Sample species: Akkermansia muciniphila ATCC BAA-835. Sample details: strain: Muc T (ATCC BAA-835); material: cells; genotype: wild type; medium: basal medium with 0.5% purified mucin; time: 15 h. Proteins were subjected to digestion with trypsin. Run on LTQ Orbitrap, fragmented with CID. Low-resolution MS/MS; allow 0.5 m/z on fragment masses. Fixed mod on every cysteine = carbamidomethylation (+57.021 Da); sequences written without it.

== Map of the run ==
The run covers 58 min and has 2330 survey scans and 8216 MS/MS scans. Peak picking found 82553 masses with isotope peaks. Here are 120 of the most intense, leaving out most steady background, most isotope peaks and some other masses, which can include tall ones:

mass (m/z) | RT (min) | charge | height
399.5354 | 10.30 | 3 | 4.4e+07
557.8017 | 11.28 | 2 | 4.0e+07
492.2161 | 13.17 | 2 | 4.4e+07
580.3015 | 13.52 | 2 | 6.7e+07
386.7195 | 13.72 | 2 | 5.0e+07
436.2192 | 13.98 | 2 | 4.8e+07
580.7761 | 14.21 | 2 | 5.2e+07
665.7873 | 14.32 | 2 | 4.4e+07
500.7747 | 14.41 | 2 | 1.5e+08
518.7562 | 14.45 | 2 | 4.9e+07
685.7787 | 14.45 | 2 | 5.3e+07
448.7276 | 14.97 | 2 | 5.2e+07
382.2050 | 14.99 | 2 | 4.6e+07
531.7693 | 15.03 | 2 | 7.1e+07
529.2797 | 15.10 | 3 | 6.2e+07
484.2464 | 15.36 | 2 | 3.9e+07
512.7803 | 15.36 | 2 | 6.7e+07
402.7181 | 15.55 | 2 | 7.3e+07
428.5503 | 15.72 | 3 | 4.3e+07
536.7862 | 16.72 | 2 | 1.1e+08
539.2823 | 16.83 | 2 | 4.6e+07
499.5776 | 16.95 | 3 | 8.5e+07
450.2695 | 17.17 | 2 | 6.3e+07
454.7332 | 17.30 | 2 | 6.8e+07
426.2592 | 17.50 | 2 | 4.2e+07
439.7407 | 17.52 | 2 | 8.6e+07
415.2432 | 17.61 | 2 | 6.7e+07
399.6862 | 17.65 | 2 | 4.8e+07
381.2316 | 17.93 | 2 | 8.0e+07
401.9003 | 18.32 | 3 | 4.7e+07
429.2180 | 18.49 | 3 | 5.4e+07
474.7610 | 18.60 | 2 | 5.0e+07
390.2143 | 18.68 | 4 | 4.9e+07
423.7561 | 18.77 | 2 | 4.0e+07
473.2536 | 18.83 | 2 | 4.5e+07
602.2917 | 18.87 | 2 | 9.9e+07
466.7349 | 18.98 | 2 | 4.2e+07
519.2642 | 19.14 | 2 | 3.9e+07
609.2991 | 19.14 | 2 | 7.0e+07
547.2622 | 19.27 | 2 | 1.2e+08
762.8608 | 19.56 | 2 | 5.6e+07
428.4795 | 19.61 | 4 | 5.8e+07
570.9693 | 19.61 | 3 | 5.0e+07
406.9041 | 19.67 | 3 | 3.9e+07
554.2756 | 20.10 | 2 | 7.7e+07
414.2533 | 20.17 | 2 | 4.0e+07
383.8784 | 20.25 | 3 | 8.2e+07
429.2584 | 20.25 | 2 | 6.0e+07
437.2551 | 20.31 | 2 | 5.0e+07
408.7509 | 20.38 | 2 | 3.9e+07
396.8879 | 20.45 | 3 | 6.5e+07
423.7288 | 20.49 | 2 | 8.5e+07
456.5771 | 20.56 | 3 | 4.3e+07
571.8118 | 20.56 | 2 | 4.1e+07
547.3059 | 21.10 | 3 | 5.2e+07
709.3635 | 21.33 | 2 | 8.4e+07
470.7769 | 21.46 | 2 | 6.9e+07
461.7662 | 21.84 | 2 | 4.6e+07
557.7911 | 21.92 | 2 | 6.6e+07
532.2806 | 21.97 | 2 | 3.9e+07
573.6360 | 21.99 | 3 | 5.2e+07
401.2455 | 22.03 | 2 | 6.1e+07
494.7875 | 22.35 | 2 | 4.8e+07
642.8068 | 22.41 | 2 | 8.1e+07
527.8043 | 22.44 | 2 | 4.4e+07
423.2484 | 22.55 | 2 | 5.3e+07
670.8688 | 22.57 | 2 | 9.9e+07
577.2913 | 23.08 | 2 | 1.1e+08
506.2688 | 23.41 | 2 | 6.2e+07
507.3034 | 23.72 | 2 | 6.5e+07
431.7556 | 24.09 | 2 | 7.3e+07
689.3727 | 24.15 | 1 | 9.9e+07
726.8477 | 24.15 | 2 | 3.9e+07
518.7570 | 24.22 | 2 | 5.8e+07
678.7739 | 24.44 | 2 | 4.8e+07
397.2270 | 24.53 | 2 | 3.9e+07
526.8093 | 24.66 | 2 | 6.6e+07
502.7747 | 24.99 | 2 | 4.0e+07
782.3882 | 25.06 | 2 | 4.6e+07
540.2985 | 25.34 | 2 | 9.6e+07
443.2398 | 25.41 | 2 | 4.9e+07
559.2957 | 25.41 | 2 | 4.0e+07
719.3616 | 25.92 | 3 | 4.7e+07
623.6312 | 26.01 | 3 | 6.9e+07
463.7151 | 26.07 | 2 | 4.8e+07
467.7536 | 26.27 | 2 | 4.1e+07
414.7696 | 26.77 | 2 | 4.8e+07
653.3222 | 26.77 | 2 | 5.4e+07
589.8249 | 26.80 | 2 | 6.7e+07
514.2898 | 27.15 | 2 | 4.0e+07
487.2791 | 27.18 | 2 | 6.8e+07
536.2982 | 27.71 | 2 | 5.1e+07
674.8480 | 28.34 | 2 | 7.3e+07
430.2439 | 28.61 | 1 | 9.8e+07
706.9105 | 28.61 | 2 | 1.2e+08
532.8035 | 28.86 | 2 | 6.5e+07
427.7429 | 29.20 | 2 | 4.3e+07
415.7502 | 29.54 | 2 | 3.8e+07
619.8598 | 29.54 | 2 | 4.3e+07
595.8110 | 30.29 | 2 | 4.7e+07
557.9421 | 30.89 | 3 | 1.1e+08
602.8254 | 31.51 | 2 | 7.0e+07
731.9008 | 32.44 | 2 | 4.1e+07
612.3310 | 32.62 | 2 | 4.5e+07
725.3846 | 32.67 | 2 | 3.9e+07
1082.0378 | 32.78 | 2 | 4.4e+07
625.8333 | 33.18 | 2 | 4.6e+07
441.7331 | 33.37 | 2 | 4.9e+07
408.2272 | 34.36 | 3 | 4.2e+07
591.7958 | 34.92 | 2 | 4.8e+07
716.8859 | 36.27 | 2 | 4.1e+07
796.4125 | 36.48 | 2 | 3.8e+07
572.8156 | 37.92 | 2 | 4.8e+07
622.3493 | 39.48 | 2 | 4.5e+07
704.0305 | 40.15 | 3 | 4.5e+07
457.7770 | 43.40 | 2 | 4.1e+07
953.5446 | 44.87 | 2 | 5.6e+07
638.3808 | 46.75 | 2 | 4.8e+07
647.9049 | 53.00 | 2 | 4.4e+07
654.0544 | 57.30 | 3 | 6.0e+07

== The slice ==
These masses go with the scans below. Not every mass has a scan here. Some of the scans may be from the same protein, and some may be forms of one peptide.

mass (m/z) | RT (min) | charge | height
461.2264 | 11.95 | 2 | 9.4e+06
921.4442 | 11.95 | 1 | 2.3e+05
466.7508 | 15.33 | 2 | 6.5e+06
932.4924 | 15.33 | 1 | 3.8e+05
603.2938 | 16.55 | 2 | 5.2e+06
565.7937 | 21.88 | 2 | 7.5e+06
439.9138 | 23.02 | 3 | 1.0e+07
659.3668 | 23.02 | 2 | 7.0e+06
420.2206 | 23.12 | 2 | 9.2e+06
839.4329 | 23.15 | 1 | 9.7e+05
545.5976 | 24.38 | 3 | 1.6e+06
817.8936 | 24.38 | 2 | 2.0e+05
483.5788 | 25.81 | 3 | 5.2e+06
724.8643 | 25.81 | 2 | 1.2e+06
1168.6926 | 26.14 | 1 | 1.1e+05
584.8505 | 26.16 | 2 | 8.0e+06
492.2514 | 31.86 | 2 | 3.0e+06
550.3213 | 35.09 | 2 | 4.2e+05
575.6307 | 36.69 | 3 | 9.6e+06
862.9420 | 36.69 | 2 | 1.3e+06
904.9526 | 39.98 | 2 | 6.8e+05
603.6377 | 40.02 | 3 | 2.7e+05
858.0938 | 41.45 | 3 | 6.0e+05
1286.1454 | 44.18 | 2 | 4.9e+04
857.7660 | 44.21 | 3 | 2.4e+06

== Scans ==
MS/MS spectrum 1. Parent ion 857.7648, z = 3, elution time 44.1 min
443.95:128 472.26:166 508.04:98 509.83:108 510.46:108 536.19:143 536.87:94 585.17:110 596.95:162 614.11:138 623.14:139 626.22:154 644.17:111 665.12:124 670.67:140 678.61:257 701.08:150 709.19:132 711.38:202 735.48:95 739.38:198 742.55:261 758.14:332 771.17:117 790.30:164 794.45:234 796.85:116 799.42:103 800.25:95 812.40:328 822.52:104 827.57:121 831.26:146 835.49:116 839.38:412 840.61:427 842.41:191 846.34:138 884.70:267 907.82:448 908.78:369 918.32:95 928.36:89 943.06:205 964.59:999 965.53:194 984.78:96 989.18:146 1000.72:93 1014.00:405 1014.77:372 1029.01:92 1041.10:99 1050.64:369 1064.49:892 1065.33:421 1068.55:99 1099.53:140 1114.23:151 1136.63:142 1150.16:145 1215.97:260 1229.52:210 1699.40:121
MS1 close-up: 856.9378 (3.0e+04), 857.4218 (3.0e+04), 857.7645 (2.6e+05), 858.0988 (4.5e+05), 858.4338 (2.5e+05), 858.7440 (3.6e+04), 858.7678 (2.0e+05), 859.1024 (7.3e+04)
ID: TGADVTVLDNMVYGHAGALVDPEVK (secure, 99%)
Source protein: UDP-glucose 4-epimerase (Amuc_1125, B2UR66)
Peak assignments: {"y4": 472.26, "y12^2": 596.95, "b7-H2O": 626.22, "b7": 644.17, "y13^2": 678.61, "b8-H2O": 739.38, "y7": 799.42, "y17^2": 907.82, "y18^2": 964.59, "y19^2": 1014.00, "b21^2": 1050.64, "y20^2": 1064.49, "y21^2": 1114.23}

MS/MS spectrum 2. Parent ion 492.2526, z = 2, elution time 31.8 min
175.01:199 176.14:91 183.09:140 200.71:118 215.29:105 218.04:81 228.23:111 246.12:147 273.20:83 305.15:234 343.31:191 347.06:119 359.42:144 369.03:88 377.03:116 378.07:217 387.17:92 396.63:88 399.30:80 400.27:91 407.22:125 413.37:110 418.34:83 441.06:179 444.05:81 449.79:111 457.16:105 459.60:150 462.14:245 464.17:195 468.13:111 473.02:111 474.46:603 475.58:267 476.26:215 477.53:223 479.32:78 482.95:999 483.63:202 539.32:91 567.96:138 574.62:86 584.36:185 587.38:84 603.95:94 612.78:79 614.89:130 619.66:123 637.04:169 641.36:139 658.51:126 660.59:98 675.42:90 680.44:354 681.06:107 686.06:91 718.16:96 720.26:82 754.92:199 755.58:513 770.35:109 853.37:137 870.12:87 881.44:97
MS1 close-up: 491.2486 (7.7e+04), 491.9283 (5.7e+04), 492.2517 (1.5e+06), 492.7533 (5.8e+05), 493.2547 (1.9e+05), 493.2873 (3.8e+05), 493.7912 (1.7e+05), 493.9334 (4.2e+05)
ID: LDNFFTAR (secure, 99%)
Source protein: TonB-dependent receptor (Amuc_1684, B2UM58)
Peak assignments: {"y1": 175.01, "y2": 246.12, "b3": 343.31, "y3": 347.06, "prec-H2O^2": 482.95, "y5": 641.36, "b6-H2O": 720.26, "y6": 755.58}

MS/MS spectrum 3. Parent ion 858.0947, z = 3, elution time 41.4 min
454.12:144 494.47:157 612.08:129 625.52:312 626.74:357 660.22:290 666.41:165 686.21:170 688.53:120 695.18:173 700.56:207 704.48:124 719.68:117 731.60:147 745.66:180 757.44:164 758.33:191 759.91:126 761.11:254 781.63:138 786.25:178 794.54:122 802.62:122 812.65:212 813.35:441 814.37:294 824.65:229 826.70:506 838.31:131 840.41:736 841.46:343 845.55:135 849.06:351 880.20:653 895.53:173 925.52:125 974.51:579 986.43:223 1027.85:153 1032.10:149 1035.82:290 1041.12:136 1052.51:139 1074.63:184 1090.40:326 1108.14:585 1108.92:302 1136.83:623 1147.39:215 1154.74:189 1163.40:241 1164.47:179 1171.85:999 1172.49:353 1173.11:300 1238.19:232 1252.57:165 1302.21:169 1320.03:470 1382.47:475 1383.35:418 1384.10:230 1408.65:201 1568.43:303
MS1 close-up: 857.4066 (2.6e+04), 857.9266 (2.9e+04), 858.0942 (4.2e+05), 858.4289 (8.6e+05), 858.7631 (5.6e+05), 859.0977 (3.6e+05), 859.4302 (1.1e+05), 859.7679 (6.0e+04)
ID: FVFSSTCATYGVPTQIPIPETEK (probable, 90%)
Source protein: UDP-glucose 4-epimerase (Amuc_1125, B2UR66)
Peak assignments: {"y11^2": 626.74, "b13-H2O^2": 700.56, "b14^2": 759.91, "y14^2": 786.25, "y7": 813.35, "y7 isotope": 814.37, "b16^2": 880.20, "y20^2": 1090.40, "y21-H2O^2": 1154.74, "y21^2": 1163.40, "y11": 1252.57, "y13": 1408.65}

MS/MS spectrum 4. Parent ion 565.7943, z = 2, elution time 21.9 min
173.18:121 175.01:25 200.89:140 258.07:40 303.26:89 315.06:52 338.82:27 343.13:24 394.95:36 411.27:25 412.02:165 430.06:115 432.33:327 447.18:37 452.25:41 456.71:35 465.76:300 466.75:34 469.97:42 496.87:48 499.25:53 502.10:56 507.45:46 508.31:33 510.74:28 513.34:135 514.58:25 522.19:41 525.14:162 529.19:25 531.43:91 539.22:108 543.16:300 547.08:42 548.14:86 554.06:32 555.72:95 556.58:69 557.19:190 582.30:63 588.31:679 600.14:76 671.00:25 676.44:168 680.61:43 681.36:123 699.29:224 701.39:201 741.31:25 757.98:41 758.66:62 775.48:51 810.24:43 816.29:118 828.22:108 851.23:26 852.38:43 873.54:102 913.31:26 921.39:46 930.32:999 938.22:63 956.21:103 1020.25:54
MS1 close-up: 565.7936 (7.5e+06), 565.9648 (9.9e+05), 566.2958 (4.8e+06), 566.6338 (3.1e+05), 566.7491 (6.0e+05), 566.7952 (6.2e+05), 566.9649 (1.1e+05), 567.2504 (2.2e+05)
ID: SLGGDLGVEQR (secure, 99%)
Source protein: TonB-dependent receptor (Amuc_1684, B2UM58)
Peak assignments: {"a2": 173.18, "y1": 175.01, "b2": 200.89, "b3": 258.07, "y2": 303.26, "b4": 315.06, "b5-H2O": 412.02, "b5": 430.06, "y3": 432.33, "y9^2": 465.76, "y10-H2O^2 or y4-H2O": 513.34, "b6-H2O": 525.14, "y4": 531.43, "b6": 543.16, "b7-H2O": 582.30, "y5": 588.31, "b7": 600.14, "b8-H2O": 681.36, "b8": 699.29, "y6": 701.39, "b9-H2O": 810.24, "y7": 816.29, "b9": 828.22, "y8": 873.54, "y9-NH3": 913.31, "y9": 930.32, "b10": 956.21}

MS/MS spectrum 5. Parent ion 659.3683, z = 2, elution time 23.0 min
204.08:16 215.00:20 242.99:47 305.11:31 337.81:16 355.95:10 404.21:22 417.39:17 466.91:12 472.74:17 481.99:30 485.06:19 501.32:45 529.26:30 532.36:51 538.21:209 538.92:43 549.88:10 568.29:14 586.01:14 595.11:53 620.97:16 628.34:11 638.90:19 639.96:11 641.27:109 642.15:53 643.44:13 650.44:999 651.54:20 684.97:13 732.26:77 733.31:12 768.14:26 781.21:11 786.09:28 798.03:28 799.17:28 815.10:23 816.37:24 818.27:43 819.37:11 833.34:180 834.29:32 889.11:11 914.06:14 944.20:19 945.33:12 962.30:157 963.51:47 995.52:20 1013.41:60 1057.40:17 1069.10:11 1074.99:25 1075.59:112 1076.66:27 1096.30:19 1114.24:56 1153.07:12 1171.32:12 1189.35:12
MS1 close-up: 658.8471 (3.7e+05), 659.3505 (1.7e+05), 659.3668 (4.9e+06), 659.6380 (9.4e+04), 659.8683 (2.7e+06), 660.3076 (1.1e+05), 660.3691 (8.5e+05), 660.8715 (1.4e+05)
ID: EILETAEKVTGK (secure, 99%)
Source protein: UDP-glucose 4-epimerase (Amuc_1125, B2UR66)
Peak assignments: {"a2": 215.00, "b2": 242.99, "y3": 305.11, "y4": 404.21, "y5": 532.36, "y10^2": 538.21, "prec-H2O^2": 650.44, "y7": 732.26, "y7 isotope": 733.31, "b7-H2O": 768.14, "b7": 786.09, "y8-NH3": 816.37, "y8": 833.34, "y8 isotope": 834.29, "y9": 962.30, "b9-H2O": 995.52, "b9": 1013.41, "y10": 1075.59, "y10 isotope": 1076.66}

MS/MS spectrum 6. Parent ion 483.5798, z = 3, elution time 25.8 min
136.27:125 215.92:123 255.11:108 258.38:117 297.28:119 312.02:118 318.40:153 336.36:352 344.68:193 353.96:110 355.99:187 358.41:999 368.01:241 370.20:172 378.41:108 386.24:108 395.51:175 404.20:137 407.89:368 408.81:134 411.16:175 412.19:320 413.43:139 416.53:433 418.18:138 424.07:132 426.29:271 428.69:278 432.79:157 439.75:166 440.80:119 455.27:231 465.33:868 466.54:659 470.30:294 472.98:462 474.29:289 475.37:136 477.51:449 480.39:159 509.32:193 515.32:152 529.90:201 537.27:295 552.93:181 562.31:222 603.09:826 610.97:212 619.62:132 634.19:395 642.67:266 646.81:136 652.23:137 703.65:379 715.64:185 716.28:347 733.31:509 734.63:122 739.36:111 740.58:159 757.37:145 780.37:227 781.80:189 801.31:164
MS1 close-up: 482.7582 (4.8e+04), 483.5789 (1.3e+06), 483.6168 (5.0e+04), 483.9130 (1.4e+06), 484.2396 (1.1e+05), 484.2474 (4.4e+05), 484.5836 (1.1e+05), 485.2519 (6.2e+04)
ID: CKDAGAIVETAWK (probable, 95%)
Source protein: UDP-glucose 4-epimerase (Amuc_1125, B2UR66)
Peak assignments: {"y3 or b3": 404.20, "b8^2": 407.89, "b9^2": 472.98, "prec-H2O^3": 477.51, "b6": 603.09, "y5": 634.19, "b7": 716.28, "y6": 733.31}

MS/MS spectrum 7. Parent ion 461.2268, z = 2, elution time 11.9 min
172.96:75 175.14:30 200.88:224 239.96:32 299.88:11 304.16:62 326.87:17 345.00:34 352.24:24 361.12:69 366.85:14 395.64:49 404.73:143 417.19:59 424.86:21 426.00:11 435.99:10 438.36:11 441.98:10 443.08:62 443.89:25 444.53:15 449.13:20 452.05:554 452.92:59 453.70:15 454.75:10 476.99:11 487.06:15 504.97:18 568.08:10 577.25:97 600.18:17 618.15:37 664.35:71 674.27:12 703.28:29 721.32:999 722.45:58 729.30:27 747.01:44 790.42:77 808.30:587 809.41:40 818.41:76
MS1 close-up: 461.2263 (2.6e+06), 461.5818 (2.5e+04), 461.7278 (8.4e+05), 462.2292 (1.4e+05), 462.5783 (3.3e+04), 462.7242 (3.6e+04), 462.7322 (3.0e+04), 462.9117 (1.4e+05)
ID: ISGSCIER (secure, 99%)
Source protein: Ribose-phosphate pyrophosphokinase (prs, B2UL20)
Peak assignments: {"a2": 172.96, "y1": 175.14, "b2": 200.88, "b3-H2O": 239.96, "y2": 304.16, "b4": 345.00, "y6^2": 361.12, "y7^2": 404.73, "y3": 417.19, "prec-H2O^2": 452.05, "y4": 577.25, "b6": 618.15, "y5": 664.35, "y6-H2O": 703.28, "y6": 721.32, "y6 isotope": 722.45, "b7-H2O": 729.30, "y7-H2O": 790.42, "y7": 808.30, "y7 isotope": 809.41}

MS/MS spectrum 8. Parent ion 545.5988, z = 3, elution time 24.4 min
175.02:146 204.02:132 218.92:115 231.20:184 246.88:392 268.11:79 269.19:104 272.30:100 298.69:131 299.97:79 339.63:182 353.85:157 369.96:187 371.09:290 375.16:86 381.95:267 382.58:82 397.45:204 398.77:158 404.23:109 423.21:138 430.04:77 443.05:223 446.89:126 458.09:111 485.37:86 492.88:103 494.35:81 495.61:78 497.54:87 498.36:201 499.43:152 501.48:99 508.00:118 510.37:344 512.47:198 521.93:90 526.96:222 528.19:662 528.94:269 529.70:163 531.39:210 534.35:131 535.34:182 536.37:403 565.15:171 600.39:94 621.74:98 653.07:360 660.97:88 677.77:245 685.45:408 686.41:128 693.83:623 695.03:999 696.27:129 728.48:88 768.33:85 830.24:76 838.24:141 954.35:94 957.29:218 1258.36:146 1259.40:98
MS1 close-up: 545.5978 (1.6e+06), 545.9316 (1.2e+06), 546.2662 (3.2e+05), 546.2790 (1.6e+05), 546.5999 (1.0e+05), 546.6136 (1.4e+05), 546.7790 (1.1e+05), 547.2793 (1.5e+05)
ID: VFACVSHGVLGDM(ox)AR (secure, 99%)
Source protein: Ribose-phosphate pyrophosphokinase (prs, B2UL20)
Peak assignments: {"y1": 175.02, "a2": 218.92, "b2": 246.88, "b3-H2O": 299.97, "y6^2": 339.63, "b8^2": 430.04, "y4": 508.00, "y5": 565.15, "b12^2": 621.74, "y13^2 or b13^2": 695.03, "y14^2": 768.33, "a8": 830.24, "b9": 957.29}

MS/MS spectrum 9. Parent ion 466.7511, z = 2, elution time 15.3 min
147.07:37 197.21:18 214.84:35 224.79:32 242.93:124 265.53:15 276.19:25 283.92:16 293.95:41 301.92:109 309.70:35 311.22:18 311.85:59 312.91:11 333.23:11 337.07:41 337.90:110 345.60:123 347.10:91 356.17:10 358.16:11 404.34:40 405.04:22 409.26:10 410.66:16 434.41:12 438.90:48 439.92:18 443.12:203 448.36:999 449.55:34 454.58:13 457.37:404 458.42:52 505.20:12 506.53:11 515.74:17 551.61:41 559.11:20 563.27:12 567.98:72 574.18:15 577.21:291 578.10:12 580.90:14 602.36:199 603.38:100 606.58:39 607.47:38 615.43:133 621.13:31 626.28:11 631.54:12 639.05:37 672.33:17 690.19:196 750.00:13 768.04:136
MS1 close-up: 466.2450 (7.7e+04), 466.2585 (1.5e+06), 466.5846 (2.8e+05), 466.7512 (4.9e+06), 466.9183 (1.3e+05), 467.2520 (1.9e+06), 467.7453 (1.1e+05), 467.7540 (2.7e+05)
Relative to scan 5, the neutral mass is about 385.23 Da lighter. Shared peaks include that scan's b2. Moved by the same mass: scan 5's y5 to 147.07 (y1 here), y7 to 347.10 (y3 here), y8 to 448.36 (y4 here), y9 to 577.21 (y5 here), y10 to 690.19 (y6 here).
ID: EILETAEK (secure, 99%)
Source protein: UDP-glucose 4-epimerase (Amuc_1125, B2UR66)
Peak assignments: {"y1": 147.07, "b2": 242.93, "y2": 276.19, "y6^2": 345.60, "y3": 347.10, "y4": 448.36, "y4 isotope": 449.55, "prec-H2O^2": 457.37, "y5": 577.21, "y5 isotope": 578.10, "y6": 690.19}

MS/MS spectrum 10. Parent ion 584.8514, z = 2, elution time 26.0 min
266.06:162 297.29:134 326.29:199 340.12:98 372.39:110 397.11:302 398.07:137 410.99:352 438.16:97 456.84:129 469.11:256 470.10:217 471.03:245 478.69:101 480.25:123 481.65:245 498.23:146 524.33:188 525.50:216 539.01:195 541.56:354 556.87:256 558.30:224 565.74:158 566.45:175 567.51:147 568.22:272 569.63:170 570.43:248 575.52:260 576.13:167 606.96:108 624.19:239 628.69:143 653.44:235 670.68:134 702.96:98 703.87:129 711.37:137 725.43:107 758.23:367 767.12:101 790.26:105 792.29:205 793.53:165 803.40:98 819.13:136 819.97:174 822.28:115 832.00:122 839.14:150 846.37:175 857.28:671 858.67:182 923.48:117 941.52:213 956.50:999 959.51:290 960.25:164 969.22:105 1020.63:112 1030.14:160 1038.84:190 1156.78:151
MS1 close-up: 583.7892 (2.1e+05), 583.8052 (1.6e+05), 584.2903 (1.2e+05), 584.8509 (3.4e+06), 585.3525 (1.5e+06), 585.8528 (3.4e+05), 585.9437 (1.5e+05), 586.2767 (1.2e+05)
ID: LVVVSPDVGGVK (probable, 90%)
Source protein: Ribose-phosphate pyrophosphokinase (prs, B2UL20)
Peak assignments: {"b4": 410.99, "y10^2": 478.69, "b5-H2O": 480.25, "b5": 498.23, "y8": 758.23, "y9": 857.28, "b10": 923.48, "y10": 956.50}

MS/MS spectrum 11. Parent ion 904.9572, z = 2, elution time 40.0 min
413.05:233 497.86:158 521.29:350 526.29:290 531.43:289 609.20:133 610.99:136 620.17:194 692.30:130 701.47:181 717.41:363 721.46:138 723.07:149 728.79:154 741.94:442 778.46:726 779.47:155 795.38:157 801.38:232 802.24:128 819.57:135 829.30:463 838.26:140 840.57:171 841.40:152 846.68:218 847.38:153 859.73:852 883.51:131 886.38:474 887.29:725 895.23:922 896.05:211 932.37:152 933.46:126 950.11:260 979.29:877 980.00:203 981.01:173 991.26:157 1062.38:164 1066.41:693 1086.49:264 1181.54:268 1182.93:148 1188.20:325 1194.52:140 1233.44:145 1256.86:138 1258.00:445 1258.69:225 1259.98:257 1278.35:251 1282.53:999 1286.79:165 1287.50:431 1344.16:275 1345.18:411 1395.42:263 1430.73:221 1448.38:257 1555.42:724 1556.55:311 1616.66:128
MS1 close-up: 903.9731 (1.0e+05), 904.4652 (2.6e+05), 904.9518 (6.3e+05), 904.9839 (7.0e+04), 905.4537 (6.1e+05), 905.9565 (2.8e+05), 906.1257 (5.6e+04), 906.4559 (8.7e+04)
ID: GGATECFNLGTGLGLSVR (probable, 90%)
Source protein: UDP-glucose 4-epimerase (Amuc_1125, B2UR66)
Peak assignments: {"y5": 531.43, "y7": 701.47, "b7": 723.07, "y9": 859.73, "b9-H2O": 932.37, "y11": 1086.49, "y12": 1233.44, "b15-H2O": 1430.73, "b17-H2O": 1616.66}

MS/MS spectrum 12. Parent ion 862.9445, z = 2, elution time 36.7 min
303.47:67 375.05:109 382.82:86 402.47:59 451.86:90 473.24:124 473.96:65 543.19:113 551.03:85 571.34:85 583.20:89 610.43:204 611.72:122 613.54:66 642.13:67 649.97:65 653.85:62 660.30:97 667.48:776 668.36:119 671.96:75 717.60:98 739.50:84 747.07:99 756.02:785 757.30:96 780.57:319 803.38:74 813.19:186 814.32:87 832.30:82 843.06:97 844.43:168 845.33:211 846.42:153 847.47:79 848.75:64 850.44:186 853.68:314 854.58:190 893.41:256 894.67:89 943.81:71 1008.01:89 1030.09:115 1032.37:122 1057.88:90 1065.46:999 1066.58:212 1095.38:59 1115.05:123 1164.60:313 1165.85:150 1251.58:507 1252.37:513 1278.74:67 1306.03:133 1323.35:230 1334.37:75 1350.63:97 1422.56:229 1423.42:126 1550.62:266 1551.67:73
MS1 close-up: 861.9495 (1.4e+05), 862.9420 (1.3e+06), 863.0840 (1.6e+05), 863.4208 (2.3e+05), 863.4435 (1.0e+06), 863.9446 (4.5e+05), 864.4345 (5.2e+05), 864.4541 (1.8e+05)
ID: VDCVSVGDLLGHAVQR (secure, 99%)
Source protein: Ribose-phosphate pyrophosphokinase (prs, B2UL20)
Peak assignments: {"b3": 375.05, "y4": 473.24, "b4": 473.96, "b5-H2O": 543.19, "y5": 610.43, "b6-H2O": 642.13, "b6": 660.30, "y6": 667.48, "y6 isotope": 668.36, "y14^2": 756.02, "y7": 780.57, "b8": 832.30, "prec-H2O^2": 853.68, "y8": 893.41, "y10": 1065.46, "y10 isotope": 1066.58, "y11": 1164.60, "y12": 1251.58, "b12": 1252.37, "b13": 1323.35, "y13": 1350.63, "b14": 1422.56, "b14 isotope": 1423.42, "b15": 1550.62, "b15 isotope": 1551.67}

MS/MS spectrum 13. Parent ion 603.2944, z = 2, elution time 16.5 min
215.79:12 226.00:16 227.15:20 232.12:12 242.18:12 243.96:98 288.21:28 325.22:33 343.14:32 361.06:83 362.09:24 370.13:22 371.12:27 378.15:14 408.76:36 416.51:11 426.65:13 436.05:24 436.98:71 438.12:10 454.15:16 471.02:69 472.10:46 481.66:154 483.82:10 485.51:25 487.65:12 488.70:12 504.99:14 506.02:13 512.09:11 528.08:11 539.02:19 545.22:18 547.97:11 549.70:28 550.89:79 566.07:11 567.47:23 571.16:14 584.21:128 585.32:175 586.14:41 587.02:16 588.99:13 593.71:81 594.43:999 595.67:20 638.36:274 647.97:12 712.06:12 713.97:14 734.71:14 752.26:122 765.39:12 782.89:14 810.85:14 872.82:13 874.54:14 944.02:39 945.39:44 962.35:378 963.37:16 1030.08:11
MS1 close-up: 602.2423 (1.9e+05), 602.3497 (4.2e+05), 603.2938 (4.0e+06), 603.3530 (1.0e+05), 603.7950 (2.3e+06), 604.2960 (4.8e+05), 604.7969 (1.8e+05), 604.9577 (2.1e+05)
ID: QDPINPYGSSK (secure, 99%)
Source protein: UDP-glucose 4-epimerase (Amuc_1125, B2UR66)
Peak assignments: {"b2-NH3": 227.15, "b2": 243.96, "y4-NH3": 361.06, "y4-NH3 isotope": 362.09, "b4-H2O": 436.05, "b4-NH3": 436.98, "b4-NH3 isotope": 438.12, "y9^2": 481.66, "prec-H2O^2": 594.43, "y6": 638.36, "y7": 752.26, "y9-NH3": 945.39, "y9": 962.35, "y9 isotope": 963.37}

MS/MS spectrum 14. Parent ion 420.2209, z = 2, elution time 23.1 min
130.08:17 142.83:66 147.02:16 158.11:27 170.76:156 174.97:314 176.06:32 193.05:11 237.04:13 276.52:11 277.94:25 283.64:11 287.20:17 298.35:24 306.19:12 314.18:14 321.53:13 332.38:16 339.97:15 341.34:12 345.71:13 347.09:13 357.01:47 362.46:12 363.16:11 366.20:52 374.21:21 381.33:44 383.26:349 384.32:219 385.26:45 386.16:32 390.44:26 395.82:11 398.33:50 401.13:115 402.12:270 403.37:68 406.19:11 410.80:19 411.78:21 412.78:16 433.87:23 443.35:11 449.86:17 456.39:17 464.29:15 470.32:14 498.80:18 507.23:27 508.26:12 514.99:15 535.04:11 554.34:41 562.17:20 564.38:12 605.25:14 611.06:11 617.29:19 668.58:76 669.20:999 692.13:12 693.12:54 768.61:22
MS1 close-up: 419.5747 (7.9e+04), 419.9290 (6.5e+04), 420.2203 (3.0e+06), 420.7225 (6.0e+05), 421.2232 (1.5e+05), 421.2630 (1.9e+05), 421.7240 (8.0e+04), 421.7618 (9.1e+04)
ID: AVDYLMK (probable, 90%)
Source protein: UDP-glucose 4-epimerase (Amuc_1125, B2UR66)
Peak assignments: {"b2": 170.76, "y2": 277.94, "b5": 562.17, "y5": 669.20, "b6": 693.12}

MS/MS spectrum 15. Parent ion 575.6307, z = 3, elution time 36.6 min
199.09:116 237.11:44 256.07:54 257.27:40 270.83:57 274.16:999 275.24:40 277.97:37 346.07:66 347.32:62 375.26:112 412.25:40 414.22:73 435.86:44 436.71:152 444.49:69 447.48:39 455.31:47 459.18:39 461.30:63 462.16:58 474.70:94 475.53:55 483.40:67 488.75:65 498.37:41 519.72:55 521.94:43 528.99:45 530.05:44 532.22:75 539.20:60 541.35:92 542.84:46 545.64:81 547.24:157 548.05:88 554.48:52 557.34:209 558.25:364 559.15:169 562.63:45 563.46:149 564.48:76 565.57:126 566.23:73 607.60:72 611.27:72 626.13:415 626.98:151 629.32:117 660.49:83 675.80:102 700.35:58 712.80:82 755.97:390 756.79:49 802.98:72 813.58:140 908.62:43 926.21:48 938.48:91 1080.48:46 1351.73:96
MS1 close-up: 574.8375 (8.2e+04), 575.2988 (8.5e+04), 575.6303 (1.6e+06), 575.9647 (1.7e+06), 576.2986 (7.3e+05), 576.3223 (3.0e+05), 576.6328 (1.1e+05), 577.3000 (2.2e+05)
Same neutral mass as scan 12, at another charge and at about the same time. Shared peaks include scan 12's b3, b6 and y14^2.
ID: VDCVSVGDLLGHAVQR (probable, 90%)
Source protein: Ribose-phosphate pyrophosphokinase (prs, B2UL20)
Peak assignments: {"a3": 347.32, "b3": 375.26, "y8^2": 447.48, "b11^2": 558.25, "y12^2": 626.13, "b6": 660.49, "y13^2": 675.80, "y14^2": 755.97, "y15^2": 813.58}

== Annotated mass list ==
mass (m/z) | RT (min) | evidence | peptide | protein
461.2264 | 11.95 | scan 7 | ISGSCIER | prs
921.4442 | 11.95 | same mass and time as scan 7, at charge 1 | ISGSCIER | prs
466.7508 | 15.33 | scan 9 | EILETAEK | UDP-glucose 4-epimerase (B2UR66)
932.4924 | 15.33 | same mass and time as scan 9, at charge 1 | EILETAEK | UDP-glucose 4-epimerase (B2UR66)
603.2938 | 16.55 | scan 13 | QDPINPYGSSK | UDP-glucose 4-epimerase (B2UR66)
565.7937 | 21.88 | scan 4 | SLGGDLGVEQR | TonB-dependent receptor (B2UM58)
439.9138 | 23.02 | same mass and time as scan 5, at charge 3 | EILETAEKVTGK | UDP-glucose 4-epimerase (B2UR66)
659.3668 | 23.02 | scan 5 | EILETAEKVTGK | UDP-glucose 4-epimerase (B2UR66)
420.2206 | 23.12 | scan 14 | AVDYLMK | UDP-glucose 4-epimerase (B2UR66)
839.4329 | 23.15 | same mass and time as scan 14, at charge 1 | AVDYLMK | UDP-glucose 4-epimerase (B2UR66)
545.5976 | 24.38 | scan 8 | VFACVSHGVLGDM(ox)AR | prs
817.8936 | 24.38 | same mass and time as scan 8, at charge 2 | VFACVSHGVLGDM(ox)AR | prs
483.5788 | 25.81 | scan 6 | CKDAGAIVETAWK | UDP-glucose 4-epimerase (B2UR66)
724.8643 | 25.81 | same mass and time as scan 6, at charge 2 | CKDAGAIVETAWK | UDP-glucose 4-epimerase (B2UR66)
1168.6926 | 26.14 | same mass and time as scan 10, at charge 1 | LVVVSPDVGGVK | prs
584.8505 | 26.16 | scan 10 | LVVVSPDVGGVK | prs
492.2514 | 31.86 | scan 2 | LDNFFTAR | TonB-dependent receptor (B2UM58)
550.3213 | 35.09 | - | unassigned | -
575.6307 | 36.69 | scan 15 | VDCVSVGDLLGHAVQR | prs
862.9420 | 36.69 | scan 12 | VDCVSVGDLLGHAVQR | prs
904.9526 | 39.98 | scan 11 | GGATECFNLGTGLGLSVR | UDP-glucose 4-epimerase (B2UR66)
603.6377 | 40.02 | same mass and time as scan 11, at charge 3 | GGATECFNLGTGLGLSVR | UDP-glucose 4-epimerase (B2UR66)
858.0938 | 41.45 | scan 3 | FVFSSTCATYGVPTQIPIPETEK | UDP-glucose 4-epimerase (B2UR66)
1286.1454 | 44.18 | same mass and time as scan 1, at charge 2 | TGADVTVLDNMVYGHAGALVDPEVK | UDP-glucose 4-epimerase (B2UR66)
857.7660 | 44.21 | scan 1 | TGADVTVLDNMVYGHAGALVDPEVK | UDP-glucose 4-epimerase (B2UR66)

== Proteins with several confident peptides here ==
- Scans 1, 3, 5, 6, 9, 11, 13 and 14: 8 peptides of UDP-glucose 4-epimerase (Amuc_1125, B2UR66). These scans cover residues 23-47, 113-146, 237-273 and 307-319 of its 329 residues.
- Scans 2 and 4: 2 peptides of TonB-dependent receptor (Amuc_1684, B2UM58). These scans cover residues 476-486 and 610-617 of its 668 residues.
- Scans 7, 8, 10, 12 and 15: 4 peptides of Ribose-phosphate pyrophosphokinase (prs, B2UL20). These scans cover residues 163-174, 242-256, 259-266 and 281-296 of its 309 residues.